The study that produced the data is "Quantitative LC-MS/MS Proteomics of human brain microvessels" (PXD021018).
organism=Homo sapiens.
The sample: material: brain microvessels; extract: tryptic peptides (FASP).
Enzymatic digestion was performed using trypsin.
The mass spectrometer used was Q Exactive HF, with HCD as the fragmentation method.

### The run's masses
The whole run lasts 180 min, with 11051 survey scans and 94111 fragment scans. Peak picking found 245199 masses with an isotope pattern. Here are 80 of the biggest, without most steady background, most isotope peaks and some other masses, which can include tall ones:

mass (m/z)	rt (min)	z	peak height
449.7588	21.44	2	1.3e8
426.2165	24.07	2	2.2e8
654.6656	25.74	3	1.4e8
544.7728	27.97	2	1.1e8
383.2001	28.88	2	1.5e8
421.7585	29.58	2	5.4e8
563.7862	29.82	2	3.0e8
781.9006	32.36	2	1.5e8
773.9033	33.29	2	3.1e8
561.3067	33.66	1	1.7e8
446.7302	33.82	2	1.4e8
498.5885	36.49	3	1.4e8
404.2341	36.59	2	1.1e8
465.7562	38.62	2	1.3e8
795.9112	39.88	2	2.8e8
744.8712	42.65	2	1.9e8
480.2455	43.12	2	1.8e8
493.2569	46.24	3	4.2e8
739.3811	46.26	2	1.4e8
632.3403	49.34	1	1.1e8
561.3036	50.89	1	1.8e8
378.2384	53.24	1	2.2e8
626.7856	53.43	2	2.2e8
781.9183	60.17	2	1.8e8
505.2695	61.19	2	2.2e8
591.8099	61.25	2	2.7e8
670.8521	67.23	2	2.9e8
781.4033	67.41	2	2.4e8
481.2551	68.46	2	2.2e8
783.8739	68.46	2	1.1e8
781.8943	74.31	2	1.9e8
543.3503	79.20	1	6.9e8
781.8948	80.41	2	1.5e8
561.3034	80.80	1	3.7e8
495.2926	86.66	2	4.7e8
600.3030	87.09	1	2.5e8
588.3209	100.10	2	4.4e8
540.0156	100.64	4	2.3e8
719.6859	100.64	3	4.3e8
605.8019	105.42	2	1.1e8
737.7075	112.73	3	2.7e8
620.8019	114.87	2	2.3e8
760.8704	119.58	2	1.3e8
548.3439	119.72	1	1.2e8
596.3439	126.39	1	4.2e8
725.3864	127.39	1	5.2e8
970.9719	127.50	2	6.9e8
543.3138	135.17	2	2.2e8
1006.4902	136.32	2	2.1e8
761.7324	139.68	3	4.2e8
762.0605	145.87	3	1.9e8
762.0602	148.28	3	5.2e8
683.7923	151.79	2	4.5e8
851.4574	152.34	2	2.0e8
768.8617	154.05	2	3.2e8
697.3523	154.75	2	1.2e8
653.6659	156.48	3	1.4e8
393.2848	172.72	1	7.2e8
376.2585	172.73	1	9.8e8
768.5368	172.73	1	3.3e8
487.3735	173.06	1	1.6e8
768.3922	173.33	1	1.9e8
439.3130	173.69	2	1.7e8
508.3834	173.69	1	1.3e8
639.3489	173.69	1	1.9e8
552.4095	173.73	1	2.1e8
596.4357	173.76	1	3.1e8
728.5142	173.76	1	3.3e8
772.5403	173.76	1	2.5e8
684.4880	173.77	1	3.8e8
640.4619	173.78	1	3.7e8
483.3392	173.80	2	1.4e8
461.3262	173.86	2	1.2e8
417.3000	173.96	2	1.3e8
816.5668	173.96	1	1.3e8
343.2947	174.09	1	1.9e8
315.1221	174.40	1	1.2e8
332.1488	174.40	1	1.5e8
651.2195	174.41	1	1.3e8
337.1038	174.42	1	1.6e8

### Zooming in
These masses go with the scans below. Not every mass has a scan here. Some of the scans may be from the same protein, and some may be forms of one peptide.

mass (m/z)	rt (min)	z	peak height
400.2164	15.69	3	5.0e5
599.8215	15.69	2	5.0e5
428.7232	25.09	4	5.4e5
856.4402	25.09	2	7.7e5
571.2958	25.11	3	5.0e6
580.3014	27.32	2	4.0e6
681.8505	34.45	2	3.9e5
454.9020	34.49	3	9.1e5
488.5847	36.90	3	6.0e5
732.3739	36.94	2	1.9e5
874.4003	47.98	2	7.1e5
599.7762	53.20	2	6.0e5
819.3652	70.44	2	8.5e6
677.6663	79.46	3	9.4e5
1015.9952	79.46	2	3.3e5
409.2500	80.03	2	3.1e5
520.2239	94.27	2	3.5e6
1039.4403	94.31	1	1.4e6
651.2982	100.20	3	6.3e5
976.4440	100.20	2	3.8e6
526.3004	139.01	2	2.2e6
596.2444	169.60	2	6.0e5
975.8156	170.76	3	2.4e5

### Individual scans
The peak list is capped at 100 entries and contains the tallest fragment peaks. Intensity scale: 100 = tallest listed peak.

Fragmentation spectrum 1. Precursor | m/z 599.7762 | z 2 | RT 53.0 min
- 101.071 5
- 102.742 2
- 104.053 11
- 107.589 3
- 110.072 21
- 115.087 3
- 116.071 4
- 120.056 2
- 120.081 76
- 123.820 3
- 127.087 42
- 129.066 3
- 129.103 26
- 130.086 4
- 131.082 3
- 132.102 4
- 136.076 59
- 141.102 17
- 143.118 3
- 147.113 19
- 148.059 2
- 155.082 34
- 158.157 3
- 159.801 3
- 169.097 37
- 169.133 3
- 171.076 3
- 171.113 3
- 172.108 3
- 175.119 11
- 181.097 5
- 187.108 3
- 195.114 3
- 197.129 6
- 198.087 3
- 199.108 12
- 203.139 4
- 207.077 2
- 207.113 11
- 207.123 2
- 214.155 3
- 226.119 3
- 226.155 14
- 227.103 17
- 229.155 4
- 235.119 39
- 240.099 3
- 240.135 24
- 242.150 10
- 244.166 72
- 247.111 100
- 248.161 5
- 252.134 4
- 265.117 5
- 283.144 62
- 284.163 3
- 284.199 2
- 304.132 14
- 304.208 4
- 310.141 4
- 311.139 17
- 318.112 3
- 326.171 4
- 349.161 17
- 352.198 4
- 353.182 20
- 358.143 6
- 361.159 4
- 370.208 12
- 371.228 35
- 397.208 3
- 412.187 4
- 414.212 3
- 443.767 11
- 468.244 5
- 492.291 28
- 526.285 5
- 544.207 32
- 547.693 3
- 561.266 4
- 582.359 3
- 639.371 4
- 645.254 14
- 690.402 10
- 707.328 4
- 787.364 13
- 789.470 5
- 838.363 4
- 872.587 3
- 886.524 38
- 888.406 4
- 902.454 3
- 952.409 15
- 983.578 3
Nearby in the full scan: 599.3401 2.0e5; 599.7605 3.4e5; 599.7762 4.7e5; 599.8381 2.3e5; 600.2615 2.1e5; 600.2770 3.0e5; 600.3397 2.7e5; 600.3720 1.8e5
Suggested sequence: FYTPEMADPK
ID confidence: 0.50
Alternatives: none of these (0.50)
Protein: Agrin (AGRN, O00468), if the peptide is right
Identified fragments: 147.113 [y1 +K] | 244.166 [y2 +P] | 561.266 [y5 +MAD] | 787.364 [y7 +PE] | 888.406 [y8 +T] | 311.139 [b2 +FY] | 412.187 [b3 +T] | 129.103 [y1-H2O] | 130.086 [y1-NH3] | 226.155 [y2-H2O] | 283.144 [a2] | 318.112 [int(MAD)] | 358.143 [int(PEM)] | 544.207 [int(PEMAD)] | 104.053 [Imm-M] | 120.081 [Imm-F] | 136.076 [Imm-Y]

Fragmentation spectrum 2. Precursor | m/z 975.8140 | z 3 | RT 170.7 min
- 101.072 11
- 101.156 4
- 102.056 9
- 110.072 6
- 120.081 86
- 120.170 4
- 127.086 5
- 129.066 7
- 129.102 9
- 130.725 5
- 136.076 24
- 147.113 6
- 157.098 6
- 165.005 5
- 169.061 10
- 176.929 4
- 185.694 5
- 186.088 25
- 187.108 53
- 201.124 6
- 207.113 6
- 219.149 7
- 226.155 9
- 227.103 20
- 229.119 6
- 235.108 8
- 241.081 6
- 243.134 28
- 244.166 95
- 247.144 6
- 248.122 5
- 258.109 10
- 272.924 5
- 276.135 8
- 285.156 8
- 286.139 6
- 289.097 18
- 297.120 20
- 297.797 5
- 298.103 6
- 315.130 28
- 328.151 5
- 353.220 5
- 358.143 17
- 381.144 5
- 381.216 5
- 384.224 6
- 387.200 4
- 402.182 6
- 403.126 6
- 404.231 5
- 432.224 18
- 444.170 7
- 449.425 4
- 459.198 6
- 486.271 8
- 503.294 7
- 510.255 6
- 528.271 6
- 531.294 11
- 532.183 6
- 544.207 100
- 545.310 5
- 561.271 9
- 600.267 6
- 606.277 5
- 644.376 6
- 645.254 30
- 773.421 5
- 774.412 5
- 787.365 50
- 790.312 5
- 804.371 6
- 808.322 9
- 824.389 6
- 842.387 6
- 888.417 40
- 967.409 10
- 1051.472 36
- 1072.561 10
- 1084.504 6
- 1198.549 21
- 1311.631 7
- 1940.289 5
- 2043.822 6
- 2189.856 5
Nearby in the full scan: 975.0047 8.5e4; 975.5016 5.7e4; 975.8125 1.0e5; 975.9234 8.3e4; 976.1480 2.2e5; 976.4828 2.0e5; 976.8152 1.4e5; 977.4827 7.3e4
Suggested sequence: VFQGVLELEGVEGQELFYTPEMADPK
ID confidence: 0.99
Alternatives: nothing close
Protein: Agrin (AGRN, O00468)
Identified fragments: 147.113 [y1 +K] | 244.166 [y2 +P] | 561.271 [y5 +MAD] | 787.365 [y7 +PE] | 888.417 [y8 +T] | 1051.472 [y9 +Y] | 1198.549 [y10 +F] | 1311.631 [y11 +L] | 247.144 [b2 +VF] | 432.224 [b4 +QG] | 531.294 [b5 +V] | 644.376 [b6 +L] | 773.421 [b7 +E] | 1072.561 [b10 +LEG] | 129.102 [y1-H2O] | 226.155 [y2-H2O] | 804.371 [y14-H2O^2+] | 219.149 [a2] | 404.231 [a4] | 503.294 [a5] | 285.156 [int(QGV)] | 286.139 [int(EGV)] | 297.120 [int(EGQ-H2O)] | 315.130 [int(EGQ)] | 328.151 [int(TPE)] | 358.143 [int(PEM)] | 444.170 [int(EGQE)] | 544.207 [int(PEMAD)] | 101.072 [Imm-Q] | 102.056 [Imm-E] | 120.081 [Imm-F] | 136.076 [Imm-Y]

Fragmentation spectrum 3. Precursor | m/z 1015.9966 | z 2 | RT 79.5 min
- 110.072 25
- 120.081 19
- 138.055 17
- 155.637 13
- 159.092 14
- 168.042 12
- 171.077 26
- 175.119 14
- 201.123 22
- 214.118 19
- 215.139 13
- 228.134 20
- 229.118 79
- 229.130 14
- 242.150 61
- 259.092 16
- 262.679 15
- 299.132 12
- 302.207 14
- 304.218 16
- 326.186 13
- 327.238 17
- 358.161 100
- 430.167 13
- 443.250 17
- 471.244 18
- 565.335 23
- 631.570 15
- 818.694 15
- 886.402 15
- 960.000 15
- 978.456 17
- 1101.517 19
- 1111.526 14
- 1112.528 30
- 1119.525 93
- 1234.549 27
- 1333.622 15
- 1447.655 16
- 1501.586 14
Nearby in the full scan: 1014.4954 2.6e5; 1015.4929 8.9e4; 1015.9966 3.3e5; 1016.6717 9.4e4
Suggested sequence: VEEILNVDPVQHTYSC[Carbamidomethyl]K
ID confidence: 0.90
Alternatives: nothing close
Protein: Agrin (AGRN, O00468)
Identified fragments: 1119.525 [y9] | 1234.549 [y10 +D] | 1333.622 [y11 +V] | 1447.655 [y12 +N] | 229.118 [b2 +VE] | 358.161 [b3 +E] | 471.244 [b4 +I] | 1101.517 [y9-H2O] | 201.123 [a2] | 443.250 [a4] | 214.118 [int(NV)] | 228.134 [int(LN)] | 259.092 [int(EE)] | 110.072 [Imm-H]

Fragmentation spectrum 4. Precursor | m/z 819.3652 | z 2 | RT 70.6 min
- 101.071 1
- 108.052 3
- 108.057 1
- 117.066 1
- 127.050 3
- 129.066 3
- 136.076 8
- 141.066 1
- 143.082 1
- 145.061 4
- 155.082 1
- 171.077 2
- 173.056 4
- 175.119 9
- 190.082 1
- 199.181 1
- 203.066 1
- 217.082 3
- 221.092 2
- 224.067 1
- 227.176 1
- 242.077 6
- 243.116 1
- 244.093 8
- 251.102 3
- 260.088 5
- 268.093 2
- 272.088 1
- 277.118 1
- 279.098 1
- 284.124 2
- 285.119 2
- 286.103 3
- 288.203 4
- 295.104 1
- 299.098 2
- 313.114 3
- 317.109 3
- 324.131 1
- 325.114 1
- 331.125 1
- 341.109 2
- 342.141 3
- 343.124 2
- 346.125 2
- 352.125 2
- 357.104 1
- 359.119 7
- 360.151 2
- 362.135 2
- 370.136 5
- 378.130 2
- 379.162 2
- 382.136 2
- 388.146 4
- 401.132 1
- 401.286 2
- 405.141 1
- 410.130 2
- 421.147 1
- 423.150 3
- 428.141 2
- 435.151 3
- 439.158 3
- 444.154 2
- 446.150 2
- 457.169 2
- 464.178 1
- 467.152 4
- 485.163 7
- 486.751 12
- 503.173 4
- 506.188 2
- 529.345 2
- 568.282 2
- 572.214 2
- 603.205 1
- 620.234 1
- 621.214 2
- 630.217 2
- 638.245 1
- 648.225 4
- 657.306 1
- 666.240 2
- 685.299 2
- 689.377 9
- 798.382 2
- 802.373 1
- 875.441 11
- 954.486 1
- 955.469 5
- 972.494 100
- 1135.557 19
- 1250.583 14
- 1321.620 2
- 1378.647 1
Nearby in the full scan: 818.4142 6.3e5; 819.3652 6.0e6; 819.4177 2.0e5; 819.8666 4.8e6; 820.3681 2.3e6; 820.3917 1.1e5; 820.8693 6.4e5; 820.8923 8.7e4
Suggested sequence: GSDGADYPGEC[Carbamidomethyl]QLLR
ID confidence: 0.99
Alternatives: nothing close
Protein: Agrin (AGRN, O00468)
Identified fragments: 175.119 [y1 +R] | 288.203 [y2 +L] | 401.286 [y3 +L] | 529.345 [y4 +Q] | 689.377 [y5 +C[Carbamidomethyl]] | 875.441 [y7 +GE] | 972.494 [y8 +P] | 486.751 [y8^2+] | 1135.557 [y9 +Y] | 568.282 [y9^2+] | 1250.583 [y10 +D] | 1321.620 [y11 +A] | 1378.647 [y12 +G] | 145.061 [b2 +GS] | 260.088 [b3 +D] | 317.109 [b4 +G] | 388.146 [b5 +A] | 503.173 [b6 +D] | 666.240 [b7 +Y] | 954.486 [y8-H2O] | 955.469 [y8-NH3] | 127.050 [b2-H2O] | 242.077 [b3-H2O] | 299.098 [b4-H2O] | 370.136 [b5-H2O] | 485.163 [b6-H2O] | 648.225 [b7-H2O] | 117.066 [a2] | 360.151 [a5] | 638.245 [a7] | 129.066 [int(GA)] | 155.082 [int(PG)] | 173.056 [int(DG)] | 199.181 [int(LL-CO)] | 203.066 [int(SD)] | 227.176 [int(LL)] | 244.093 [int(DGA)] | 251.102 [int(DY-CO)] | 279.098 [int(DY)] | 284.124 [int(PGE)] | 331.125 [int(SDGA)] | 359.119 [int(DGAD)] | 444.154 [int(PGEC[Carbamidomethyl])] | 572.214 [int(PGEC[Carbamidomethyl]Q)] | 685.299 [int(PGEC[Carbamidomethyl]QL)] | 101.071 [Imm-Q] | 136.076 [Imm-Y]

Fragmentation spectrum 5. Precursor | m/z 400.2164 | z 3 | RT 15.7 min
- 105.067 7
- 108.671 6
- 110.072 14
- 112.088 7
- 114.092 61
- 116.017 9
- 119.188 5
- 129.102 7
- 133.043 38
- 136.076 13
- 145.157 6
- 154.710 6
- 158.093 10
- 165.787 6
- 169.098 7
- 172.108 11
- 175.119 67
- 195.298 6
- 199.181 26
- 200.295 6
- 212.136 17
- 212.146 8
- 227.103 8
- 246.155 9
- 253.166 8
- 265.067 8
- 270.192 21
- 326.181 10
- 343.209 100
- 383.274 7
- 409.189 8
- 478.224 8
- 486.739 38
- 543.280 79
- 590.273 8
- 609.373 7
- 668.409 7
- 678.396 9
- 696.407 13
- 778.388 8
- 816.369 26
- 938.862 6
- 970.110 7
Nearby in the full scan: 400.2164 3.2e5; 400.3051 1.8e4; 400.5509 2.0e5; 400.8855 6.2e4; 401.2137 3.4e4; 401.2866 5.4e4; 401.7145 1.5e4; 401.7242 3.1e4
Suggested sequence: LLRPESC[Carbamidomethyl]PAR
ID confidence: 0.99
Alternatives: nothing close
Protein: Agrin (AGRN, O00468)
Identified fragments: 175.119 [y1 +R] | 246.155 [y2 +A] | 343.209 [y3 +P] | 172.108 [y3^2+] | 590.273 [y5 +SC[Carbamidomethyl]] | 816.369 [y7 +PE] | 486.739 [y8^2+ +R] | 543.280 [y9^2+ +L] | 383.274 [b3 +LLR] | 609.373 [b5 +PE] | 696.407 [b6 +S] | 158.093 [y1-NH3] | 326.181 [y3-NH3] | 478.224 [y8-NH3^2+] | 678.396 [b6-H2O] | 199.181 [a2] | 668.409 [a6] | 169.098 [int(PA)] | 227.103 [int(PE)] | 270.192 [int(LR)] | 112.088 [Imm-R-NH3] | 133.043 [Imm-C(cam)]

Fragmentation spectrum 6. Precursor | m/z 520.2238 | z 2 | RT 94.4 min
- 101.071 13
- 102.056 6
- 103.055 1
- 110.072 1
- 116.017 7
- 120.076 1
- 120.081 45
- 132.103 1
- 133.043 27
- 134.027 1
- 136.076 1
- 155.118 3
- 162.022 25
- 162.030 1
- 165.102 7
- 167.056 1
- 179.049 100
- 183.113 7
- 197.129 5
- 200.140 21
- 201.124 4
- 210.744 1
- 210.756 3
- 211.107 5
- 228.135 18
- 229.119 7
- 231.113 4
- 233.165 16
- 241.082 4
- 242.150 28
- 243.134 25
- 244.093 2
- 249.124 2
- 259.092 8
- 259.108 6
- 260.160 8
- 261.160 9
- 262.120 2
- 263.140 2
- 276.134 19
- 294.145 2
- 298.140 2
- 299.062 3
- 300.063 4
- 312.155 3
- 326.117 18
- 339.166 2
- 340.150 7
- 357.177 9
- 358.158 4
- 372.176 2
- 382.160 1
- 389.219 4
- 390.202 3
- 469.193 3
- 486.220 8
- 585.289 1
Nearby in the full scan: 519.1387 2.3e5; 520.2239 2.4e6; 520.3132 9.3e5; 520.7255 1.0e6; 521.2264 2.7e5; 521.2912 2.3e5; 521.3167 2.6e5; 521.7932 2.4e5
Suggested sequence: NLEEVEFC[Carbamidomethyl]
ID confidence: 0.99
Alternatives: nothing close
Protein: Agrin (AGRN, O00468)
Identified fragments: 179.049 [y1 +C[Carbamidomethyl]] | 326.117 [y2 +F] | 228.135 [b2 +NL] | 357.177 [b3 +E] | 486.220 [b4 +E] | 585.289 [b5 +V] | 211.107 [b2-NH3] | 339.166 [b3-H2O] | 340.150 [b3-NH3] | 469.193 [b4-NH3] | 200.140 [a2] | 201.124 [int(EV-CO)] | 229.119 [int(EV)] | 241.082 [int(EE-H2O)] | 243.134 [int(LE)] | 259.092 [int(EE)] | 372.176 [int(LEE)] | 102.056 [Imm-E] | 120.081 [Imm-F] | 133.043 [Imm-C(cam)]

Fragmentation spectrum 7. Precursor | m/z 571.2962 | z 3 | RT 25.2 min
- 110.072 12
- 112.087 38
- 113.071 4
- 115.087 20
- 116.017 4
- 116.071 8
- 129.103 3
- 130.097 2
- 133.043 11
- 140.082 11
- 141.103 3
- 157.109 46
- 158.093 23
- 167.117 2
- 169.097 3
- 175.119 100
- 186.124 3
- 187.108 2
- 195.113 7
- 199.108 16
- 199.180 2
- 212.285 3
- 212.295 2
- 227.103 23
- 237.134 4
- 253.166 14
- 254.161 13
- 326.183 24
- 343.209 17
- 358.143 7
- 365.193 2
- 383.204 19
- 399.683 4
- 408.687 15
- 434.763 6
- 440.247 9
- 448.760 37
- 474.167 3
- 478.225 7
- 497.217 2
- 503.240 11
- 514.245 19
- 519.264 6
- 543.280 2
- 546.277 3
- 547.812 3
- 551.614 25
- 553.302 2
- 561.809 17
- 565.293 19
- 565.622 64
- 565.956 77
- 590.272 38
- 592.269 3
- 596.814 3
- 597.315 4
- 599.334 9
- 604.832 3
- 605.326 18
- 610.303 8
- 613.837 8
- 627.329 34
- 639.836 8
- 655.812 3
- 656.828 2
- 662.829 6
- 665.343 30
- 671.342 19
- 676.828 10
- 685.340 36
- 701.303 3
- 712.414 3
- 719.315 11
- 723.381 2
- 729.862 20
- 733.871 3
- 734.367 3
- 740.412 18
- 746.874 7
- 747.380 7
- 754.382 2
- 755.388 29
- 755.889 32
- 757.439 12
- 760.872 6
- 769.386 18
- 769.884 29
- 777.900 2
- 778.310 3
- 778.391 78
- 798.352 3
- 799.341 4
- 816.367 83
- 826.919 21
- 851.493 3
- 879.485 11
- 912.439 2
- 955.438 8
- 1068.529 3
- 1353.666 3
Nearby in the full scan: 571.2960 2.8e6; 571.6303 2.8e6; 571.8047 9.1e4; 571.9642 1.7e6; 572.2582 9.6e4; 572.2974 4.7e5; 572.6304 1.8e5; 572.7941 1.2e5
Relative to scan 5, the neutral mass is about 513.24 Da heavier. The peaks in common include that scan's y1, y3, y5, y7 and y9^2+.
Suggested sequence: RPEMLLRPESC[Carbamidomethyl]PAR
ID confidence: 0.99
Alternatives: nothing close
Protein: Agrin (AGRN, O00468)
Identified fragments: 175.119 [y1 +R] | 343.209 [y3 +PA] | 503.240 [y4 +C[Carbamidomethyl]] | 590.272 [y5 +S] | 719.315 [y6 +E] | 816.367 [y7 +P] | 408.687 [y7^2+] | 543.280 [y9^2+ +LR] | 665.343 [y11^2+ +ML] | 729.862 [y12^2+ +E] | 778.391 [y13^2+ +P] | 519.264 [y13^3+] | 254.161 [b2 +RP] | 383.204 [b3 +E] | 514.245 [b4 +M] | 627.329 [b5 +L] | 740.412 [b6 +L] | 448.760 [b7^2+ +R] | 561.809 [b9^2+ +PE] | 605.326 [b10^2+ +S] | 685.340 [b11^2+ +C[Carbamidomethyl]] | 733.871 [b12^2+ +P] | 769.386 [b13^2+ +A] | 157.109 [y1-H2O] | 158.093 [y1-NH3] | 326.183 [y3-NH3] | 701.303 [y6-H2O] | 798.352 [y7-H2O] | 799.341 [y7-NH3] | 399.683 [y7-H2O^2+] | 955.438 [y8-NH3] | 478.225 [y8-NH3^2+] | 1068.529 [y9-NH3] | 656.828 [y11-NH3^2+] | 769.884 [y13-NH3^2+] | 237.134 [b2-NH3] | 365.193 [b3-H2O] | 497.217 [b4-NH3] | 610.303 [b5-NH3] | 723.381 [b6-NH3] | 879.485 [b7-NH3] | 440.247 [b7-NH3^2+] | 596.814 [b10-NH3^2+] | 676.828 [b11-NH3^2+] | 760.872 [b13-NH3^2+] | 599.334 [a5] | 712.414 [a6] | 565.293 [precursor-H2O^3+] | 565.622 [precursor-NH3^3+] | 141.103 [int(PA-CO)] | 169.097 [int(PA)] | 199.108 [int(PE-CO)] | 227.103 [int(PE)] | 358.143 [int(PEM)] | 474.167 [int(PESC[Carbamidomethyl])] | 112.087 [Imm-R-NH3] | 133.043 [Imm-C(cam)] | 565.956 [precursor-NH3^3+ isotope] | 734.367 [b12^2+ isotope]

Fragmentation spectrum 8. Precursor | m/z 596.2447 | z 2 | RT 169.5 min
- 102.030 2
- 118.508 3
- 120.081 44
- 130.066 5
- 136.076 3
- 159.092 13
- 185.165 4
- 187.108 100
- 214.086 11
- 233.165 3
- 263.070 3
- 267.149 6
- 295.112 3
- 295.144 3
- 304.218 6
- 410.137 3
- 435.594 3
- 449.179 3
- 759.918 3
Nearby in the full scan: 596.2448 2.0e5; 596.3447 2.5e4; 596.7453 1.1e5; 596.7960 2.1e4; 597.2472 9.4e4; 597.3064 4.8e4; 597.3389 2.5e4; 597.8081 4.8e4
Suggested sequence: FM[Oxidation]DFDWFPA
ID confidence: 0.30
Alternatives: none of these (0.70)
Protein: Agrin (AGRN, O00468), if the peptide is right
Identified fragments: 187.108 [y2 +PA] | 295.112 [b2 +FM[Oxidation]] | 410.137 [b3 +D] | 263.070 [int(M[Oxidation]D)] | 449.179 [int(FDW)] | 120.081 [Imm-F] | 159.092 [Imm-W]

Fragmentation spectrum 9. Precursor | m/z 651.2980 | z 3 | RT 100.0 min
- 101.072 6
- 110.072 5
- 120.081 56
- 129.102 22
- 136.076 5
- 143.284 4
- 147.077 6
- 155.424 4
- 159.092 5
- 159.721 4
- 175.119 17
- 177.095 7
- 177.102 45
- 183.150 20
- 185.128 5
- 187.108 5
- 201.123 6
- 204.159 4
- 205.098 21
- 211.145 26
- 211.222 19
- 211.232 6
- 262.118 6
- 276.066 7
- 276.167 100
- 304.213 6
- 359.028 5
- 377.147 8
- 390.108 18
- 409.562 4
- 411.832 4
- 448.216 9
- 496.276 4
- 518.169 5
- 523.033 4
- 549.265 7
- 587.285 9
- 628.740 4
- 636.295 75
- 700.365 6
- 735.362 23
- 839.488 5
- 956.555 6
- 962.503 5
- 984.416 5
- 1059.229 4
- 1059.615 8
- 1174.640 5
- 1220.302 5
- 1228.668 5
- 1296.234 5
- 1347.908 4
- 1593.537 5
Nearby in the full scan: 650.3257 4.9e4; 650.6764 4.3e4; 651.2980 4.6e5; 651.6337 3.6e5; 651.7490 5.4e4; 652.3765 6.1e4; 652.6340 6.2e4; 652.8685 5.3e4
Suggested sequence: GFGDPLIC[Carbamidomethyl]DNQVSTGDTR
ID confidence: 0.99
Alternatives: nothing close
Protein: Agrin (AGRN, O00468)
Identified fragments: 175.119 [y1 +R] | 276.167 [y2 +T] | 448.216 [y4 +GD] | 549.265 [y5 +T] | 636.295 [y6 +S] | 735.362 [y7 +V] | 205.098 [b2 +GF] | 262.118 [b3 +G] | 377.147 [b4 +D] | 587.285 [b6 +PL] | 700.365 [b7 +I] | 177.102 [a2] | 183.150 [int(PL-CO)] | 187.108 [int(VS)] | 211.145 [int(PL)] | 276.066 [int(C[Carbamidomethyl]D)] | 390.108 [int(C[Carbamidomethyl]DN)] | 518.169 [int(C[Carbamidomethyl]DNQ)] | 101.072 [Imm-Q] | 120.081 [Imm-F]

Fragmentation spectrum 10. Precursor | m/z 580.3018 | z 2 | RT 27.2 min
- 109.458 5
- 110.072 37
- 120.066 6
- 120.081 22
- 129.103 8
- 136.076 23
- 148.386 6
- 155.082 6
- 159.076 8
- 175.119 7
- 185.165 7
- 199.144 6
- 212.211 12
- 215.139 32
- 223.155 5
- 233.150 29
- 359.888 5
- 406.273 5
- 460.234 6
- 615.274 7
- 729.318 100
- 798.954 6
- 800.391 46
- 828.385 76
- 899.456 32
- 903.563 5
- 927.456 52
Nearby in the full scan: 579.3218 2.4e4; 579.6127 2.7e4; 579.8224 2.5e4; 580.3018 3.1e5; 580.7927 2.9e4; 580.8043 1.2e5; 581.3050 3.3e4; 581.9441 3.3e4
Suggested sequence: REEEANVVLT
ID confidence: 0.99
Alternatives: nothing close
Protein: Agrin (AGRN, O00468)
Identified fragments: 120.066 [y1 +T] | 233.150 [y2 +L] | 615.274 [b5] | 729.318 [b6 +N] | 828.385 [b7 +V] | 927.456 [b8 +V] | 215.139 [y2-H2O] | 800.391 [a7] | 899.456 [a8] | 199.144 [int(VV)]

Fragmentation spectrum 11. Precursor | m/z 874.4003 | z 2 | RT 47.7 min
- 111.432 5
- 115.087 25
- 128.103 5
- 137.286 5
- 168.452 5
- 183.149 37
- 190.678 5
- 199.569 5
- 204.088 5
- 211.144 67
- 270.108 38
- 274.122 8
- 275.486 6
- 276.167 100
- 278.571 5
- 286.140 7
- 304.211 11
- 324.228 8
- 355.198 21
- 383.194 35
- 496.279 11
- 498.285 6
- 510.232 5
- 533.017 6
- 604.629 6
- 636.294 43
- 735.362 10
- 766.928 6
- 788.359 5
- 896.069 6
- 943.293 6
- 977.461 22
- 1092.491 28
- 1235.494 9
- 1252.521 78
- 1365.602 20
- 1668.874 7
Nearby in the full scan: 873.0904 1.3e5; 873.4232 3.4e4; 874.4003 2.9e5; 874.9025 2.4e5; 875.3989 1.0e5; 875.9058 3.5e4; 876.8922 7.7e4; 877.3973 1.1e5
Against scan 9, the neutral mass is about 204.09 Da lighter. Recurring here: that scan's y2, y6 and y7. Moved by the same mass: that scan's b6 to 383.194 (b4 here), b7 to 496.279 (b5 here).
Suggested sequence: GDPLIC[Carbamidomethyl]DNQVSTGDTR
ID confidence: 0.99
Alternatives: nothing close
Protein: Agrin (AGRN, O00468)
Identified fragments: 276.167 [y2 +TR] | 636.294 [y6] | 735.362 [y7 +V] | 977.461 [y9 +NQ] | 1092.491 [y10 +D] | 1252.521 [y11 +C[Carbamidomethyl]] | 1365.602 [y12 +I] | 270.108 [b3 +GDP] | 383.194 [b4 +L] | 496.279 [b5 +I] | 1235.494 [y11-NH3] | 355.198 [a4] | 183.149 [int(PL-CO)] | 211.144 [int(PL)] | 274.122 [int(IC[Carbamidomethyl])] | 324.228 [int(PLI)]

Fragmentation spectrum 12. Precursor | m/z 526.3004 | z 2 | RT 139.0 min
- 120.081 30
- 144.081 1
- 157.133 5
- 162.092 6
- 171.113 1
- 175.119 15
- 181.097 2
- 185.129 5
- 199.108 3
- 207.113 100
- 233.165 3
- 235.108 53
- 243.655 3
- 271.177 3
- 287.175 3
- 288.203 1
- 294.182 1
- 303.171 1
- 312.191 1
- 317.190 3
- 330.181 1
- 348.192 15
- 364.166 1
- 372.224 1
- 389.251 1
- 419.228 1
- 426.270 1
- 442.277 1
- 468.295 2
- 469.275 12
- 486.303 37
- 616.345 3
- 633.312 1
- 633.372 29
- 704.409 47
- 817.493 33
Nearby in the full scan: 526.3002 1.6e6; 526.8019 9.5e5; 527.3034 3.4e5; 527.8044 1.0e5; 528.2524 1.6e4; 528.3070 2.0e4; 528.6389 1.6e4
Suggested sequence: SFLAFPTLR
ID confidence: 0.99
Alternatives: nothing close
Protein: Agrin (AGRN, O00468)
Identified fragments: 175.119 [y1 +R] | 288.203 [y2 +L] | 389.251 [y3 +T] | 486.303 [y4 +P] | 243.655 [y4^2+] | 633.372 [y5 +F] | 317.190 [y5^2+] | 704.409 [y6 +A] | 817.493 [y7 +L] | 235.108 [b2 +SF] | 348.192 [b3 +L] | 419.228 [b4 +A] | 271.177 [y2-NH3] | 372.224 [y3-NH3] | 468.295 [y4-H2O] | 469.275 [y4-NH3] | 616.345 [y5-NH3] | 330.181 [b3-H2O] | 207.113 [a2] | 157.133 [int(LA-CO)] | 171.113 [int(PT-CO)] | 181.097 [int(PT-H2O)] | 185.129 [int(LA)] | 199.108 [int(PT)] | 294.182 [int(PTL-H2O)] | 312.191 [int(PTL)] | 120.081 [Imm-F]

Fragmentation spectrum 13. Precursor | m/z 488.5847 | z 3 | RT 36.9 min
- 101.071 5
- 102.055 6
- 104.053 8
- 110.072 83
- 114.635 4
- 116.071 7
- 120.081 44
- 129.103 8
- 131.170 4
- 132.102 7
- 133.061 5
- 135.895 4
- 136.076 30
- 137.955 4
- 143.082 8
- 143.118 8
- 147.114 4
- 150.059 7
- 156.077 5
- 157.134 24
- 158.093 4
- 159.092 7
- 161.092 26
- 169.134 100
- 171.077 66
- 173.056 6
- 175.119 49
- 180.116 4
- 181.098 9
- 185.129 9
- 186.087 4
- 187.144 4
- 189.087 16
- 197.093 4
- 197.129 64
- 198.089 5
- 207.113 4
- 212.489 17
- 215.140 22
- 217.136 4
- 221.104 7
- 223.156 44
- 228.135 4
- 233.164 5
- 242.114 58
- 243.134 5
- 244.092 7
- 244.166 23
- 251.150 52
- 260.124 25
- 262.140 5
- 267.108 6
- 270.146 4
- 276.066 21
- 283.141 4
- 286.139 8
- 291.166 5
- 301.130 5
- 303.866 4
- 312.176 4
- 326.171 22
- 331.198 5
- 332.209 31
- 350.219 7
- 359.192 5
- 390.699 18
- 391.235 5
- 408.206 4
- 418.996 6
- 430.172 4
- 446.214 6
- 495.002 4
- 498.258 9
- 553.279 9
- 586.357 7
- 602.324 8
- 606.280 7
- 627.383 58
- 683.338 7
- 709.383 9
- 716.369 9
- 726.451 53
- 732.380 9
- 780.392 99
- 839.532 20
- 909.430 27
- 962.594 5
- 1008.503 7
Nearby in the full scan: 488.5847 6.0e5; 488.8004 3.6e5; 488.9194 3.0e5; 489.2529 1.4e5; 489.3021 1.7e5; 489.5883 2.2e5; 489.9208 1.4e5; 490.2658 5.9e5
Suggested sequence: TSAVPVEPGQWHR
ID confidence: 0.99
Alternatives: nothing close
Protein: Agrin (AGRN, O00468)
Identified fragments: 175.119 [y1 +R] | 312.176 [y2 +H] | 498.258 [y3 +W] | 683.338 [y5 +GQ] | 780.392 [y6 +P] | 390.699 [y6^2+] | 909.430 [y7 +E] | 1008.503 [y8 +V] | 553.279 [y9^2+ +P] | 189.087 [b2 +TS] | 260.124 [b3 +A] | 359.192 [b4 +V] | 158.093 [y1-NH3] | 446.214 [y7-H2O^2+] | 171.077 [b2-H2O] | 242.114 [b3-H2O] | 161.092 [a2] | 331.198 [a4] | 283.141 [int(PGQ)] | 326.171 [int(PVE)] | 606.280 [int(PGQWH)] | 101.071 [Imm-Q] | 102.055 [Imm-E] | 110.072 [Imm-H] | 159.092 [Imm-W]

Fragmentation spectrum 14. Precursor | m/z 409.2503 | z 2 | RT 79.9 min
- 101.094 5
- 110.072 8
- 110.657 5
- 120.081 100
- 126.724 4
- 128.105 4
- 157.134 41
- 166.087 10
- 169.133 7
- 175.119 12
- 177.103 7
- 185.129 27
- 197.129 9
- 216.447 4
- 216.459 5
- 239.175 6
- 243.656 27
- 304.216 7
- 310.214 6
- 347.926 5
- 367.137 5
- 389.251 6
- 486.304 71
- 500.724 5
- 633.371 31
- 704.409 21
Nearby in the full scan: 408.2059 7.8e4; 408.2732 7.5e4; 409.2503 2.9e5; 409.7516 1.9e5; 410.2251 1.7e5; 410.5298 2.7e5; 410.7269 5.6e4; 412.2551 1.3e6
Against scan 12, this peptide measures about 234.10 Da lighter. The peaks in common include scan 12's y1, y3, y4, y4^2+, y5 and y6. Moved by the same mass: scan 12's b4 to 185.129 (b2 here).
Suggested sequence: LAFPTLR
ID confidence: 0.99
Alternatives: nothing close
Protein: Agrin (AGRN, O00468)
Identified fragments: 175.119 [y1 +R] | 389.251 [y3 +TL] | 486.304 [y4 +P] | 243.656 [y4^2+] | 633.371 [y5 +F] | 704.409 [y6 +A] | 185.129 [b2 +LA] | 157.134 [a2] | 120.081 [Imm-F]

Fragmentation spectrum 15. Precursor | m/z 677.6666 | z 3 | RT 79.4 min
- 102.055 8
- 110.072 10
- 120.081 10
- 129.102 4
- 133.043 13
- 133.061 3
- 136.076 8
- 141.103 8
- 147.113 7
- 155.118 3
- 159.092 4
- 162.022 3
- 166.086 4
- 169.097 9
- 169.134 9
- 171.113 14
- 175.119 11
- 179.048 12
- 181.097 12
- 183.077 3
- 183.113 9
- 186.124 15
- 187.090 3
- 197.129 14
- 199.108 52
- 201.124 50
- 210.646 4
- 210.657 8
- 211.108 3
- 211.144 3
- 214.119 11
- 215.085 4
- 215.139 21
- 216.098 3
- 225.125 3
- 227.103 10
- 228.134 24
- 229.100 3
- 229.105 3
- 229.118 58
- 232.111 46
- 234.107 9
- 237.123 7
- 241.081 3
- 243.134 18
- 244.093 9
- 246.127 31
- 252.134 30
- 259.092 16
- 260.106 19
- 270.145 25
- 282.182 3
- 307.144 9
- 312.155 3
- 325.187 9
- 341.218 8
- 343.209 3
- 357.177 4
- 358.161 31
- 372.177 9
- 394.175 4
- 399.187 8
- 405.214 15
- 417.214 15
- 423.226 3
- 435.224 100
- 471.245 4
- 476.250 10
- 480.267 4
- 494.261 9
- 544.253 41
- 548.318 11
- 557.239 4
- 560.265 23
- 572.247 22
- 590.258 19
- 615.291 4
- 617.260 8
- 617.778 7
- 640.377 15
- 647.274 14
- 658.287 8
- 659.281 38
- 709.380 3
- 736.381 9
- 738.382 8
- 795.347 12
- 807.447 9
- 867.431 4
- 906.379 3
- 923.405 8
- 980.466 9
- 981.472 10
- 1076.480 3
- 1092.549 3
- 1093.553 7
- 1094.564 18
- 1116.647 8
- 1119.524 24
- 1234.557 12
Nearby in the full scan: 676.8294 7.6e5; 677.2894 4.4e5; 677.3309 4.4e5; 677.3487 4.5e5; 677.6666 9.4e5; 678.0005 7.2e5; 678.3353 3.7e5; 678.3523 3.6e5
Same neutral mass as scan 3, at another charge and at about the same time. The peaks in common include that scan's b2, b3, b4, y9 and y10.
Suggested sequence: VEEILNVDPVQHTYSC[Carbamidomethyl]K
ID confidence: 0.99
Alternatives: nothing close
Protein: Agrin (AGRN, O00468)
Identified fragments: 147.113 [y1 +K] | 307.144 [y2 +C[Carbamidomethyl]] | 394.175 [y3 +S] | 557.239 [y4 +Y] | 658.287 [y5 +T] | 795.347 [y6 +H] | 923.405 [y7 +Q] | 1119.524 [y9 +PV] | 560.265 [y9^2+] | 1234.557 [y10 +D] | 617.778 [y10^2+] | 229.118 [b2 +VE] | 358.161 [b3 +E] | 471.245 [b4 +I] | 129.102 [y1-H2O] | 906.379 [y7-NH3] | 211.108 [b2-H2O] | 201.124 [a2] | 312.155 [int(VDP)] | 325.187 [int(PVQ)] | 341.218 [int(ILN)] | 372.177 [int(EEI)] | 102.055 [Imm-E] | 110.072 [Imm-H] | 133.043 [Imm-C(cam)] | 136.076 [Imm-Y]

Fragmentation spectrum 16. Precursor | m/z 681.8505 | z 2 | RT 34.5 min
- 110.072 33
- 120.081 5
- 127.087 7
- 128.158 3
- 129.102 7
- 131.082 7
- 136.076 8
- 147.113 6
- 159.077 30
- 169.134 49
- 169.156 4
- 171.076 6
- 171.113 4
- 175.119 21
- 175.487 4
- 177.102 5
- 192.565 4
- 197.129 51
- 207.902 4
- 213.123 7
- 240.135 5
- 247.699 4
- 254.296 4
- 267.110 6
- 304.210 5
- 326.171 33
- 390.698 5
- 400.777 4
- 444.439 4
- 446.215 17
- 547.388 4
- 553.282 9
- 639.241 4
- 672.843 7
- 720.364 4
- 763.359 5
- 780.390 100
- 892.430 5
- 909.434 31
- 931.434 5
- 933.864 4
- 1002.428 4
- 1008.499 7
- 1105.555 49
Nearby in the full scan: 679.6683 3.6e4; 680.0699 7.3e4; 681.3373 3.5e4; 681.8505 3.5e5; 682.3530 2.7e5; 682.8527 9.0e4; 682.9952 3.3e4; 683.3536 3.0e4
Relative to scan 13, the neutral mass is about 101.05 Da lighter. Shared peaks include that scan's y1, y6, y6^2+, y7, y8 and y9^2+. Moved by the same mass: scan 13's b3 to 159.077 (b2 here).
Suggested sequence: SAVPVEPGQWHR
ID confidence: 0.99
Alternatives: nothing close
Protein: Agrin (AGRN, O00468)
Identified fragments: 175.119 [y1 +R] | 780.390 [y6] | 390.698 [y6^2+] | 909.434 [y7 +E] | 1008.499 [y8 +V] | 1105.555 [y9 +P] | 553.282 [y9^2+] | 159.077 [b2 +SA] | 763.359 [y6-NH3] | 446.215 [y7-H2O^2+] | 240.135 [b3-H2O] | 131.082 [a2] | 672.843 [precursor-H2O^2+] | 169.134 [int(VP-CO)] | 171.113 [int(AV)] | 197.129 [int(VP)] | 326.171 [int(PVE)] | 110.072 [Imm-H]

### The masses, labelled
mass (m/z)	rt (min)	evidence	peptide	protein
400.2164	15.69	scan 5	LLRPESC[Carbamidomethyl]PAR	AGRN
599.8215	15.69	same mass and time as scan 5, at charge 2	LLRPESC[Carbamidomethyl]PAR	AGRN
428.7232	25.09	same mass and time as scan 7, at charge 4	RPEMLLRPESC[Carbamidomethyl]PAR	AGRN
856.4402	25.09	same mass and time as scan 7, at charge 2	RPEMLLRPESC[Carbamidomethyl]PAR	AGRN
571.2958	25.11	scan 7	RPEMLLRPESC[Carbamidomethyl]PAR	AGRN
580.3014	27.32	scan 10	REEEANVVLT	AGRN
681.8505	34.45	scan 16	SAVPVEPGQWHR	AGRN
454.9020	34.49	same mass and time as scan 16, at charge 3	SAVPVEPGQWHR	AGRN
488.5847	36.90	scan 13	TSAVPVEPGQWHR	AGRN
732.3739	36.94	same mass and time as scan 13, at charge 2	TSAVPVEPGQWHR	AGRN
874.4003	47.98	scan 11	GDPLIC[Carbamidomethyl]DNQVSTGDTR	AGRN
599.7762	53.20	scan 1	FYTPEMADPK (uncertain)	AGRN, if the peptide is right
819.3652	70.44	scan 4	GSDGADYPGEC[Carbamidomethyl]QLLR	AGRN
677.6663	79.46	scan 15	VEEILNVDPVQHTYSC[Carbamidomethyl]K	AGRN
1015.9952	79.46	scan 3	VEEILNVDPVQHTYSC[Carbamidomethyl]K	AGRN
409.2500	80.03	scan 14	LAFPTLR	AGRN
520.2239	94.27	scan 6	NLEEVEFC[Carbamidomethyl]	AGRN
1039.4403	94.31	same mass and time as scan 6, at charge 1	NLEEVEFC[Carbamidomethyl]	AGRN
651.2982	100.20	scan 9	GFGDPLIC[Carbamidomethyl]DNQVSTGDTR	AGRN
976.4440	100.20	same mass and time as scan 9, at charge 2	GFGDPLIC[Carbamidomethyl]DNQVSTGDTR	AGRN
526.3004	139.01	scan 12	SFLAFPTLR	AGRN
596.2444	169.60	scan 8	FM[Oxidation]DFDWFPA (only a guess)	AGRN, if the peptide is right
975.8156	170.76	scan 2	VFQGVLELEGVEGQELFYTPEMADPK	AGRN

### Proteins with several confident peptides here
- Scans 2, 3, 4, 5, 6, 7, 9, 10, 11, 12, 13, 14, 15 and 16: 13 peptides of Agrin (AGRN, O00468). These scans cover residues 39-48, 51-67, 96-113, 145-152, 286-300, 339-352, 1133-1158, 1381-1389 and 1444-1456 of its 2068 residues. Scans 1 and 8 may belong here too.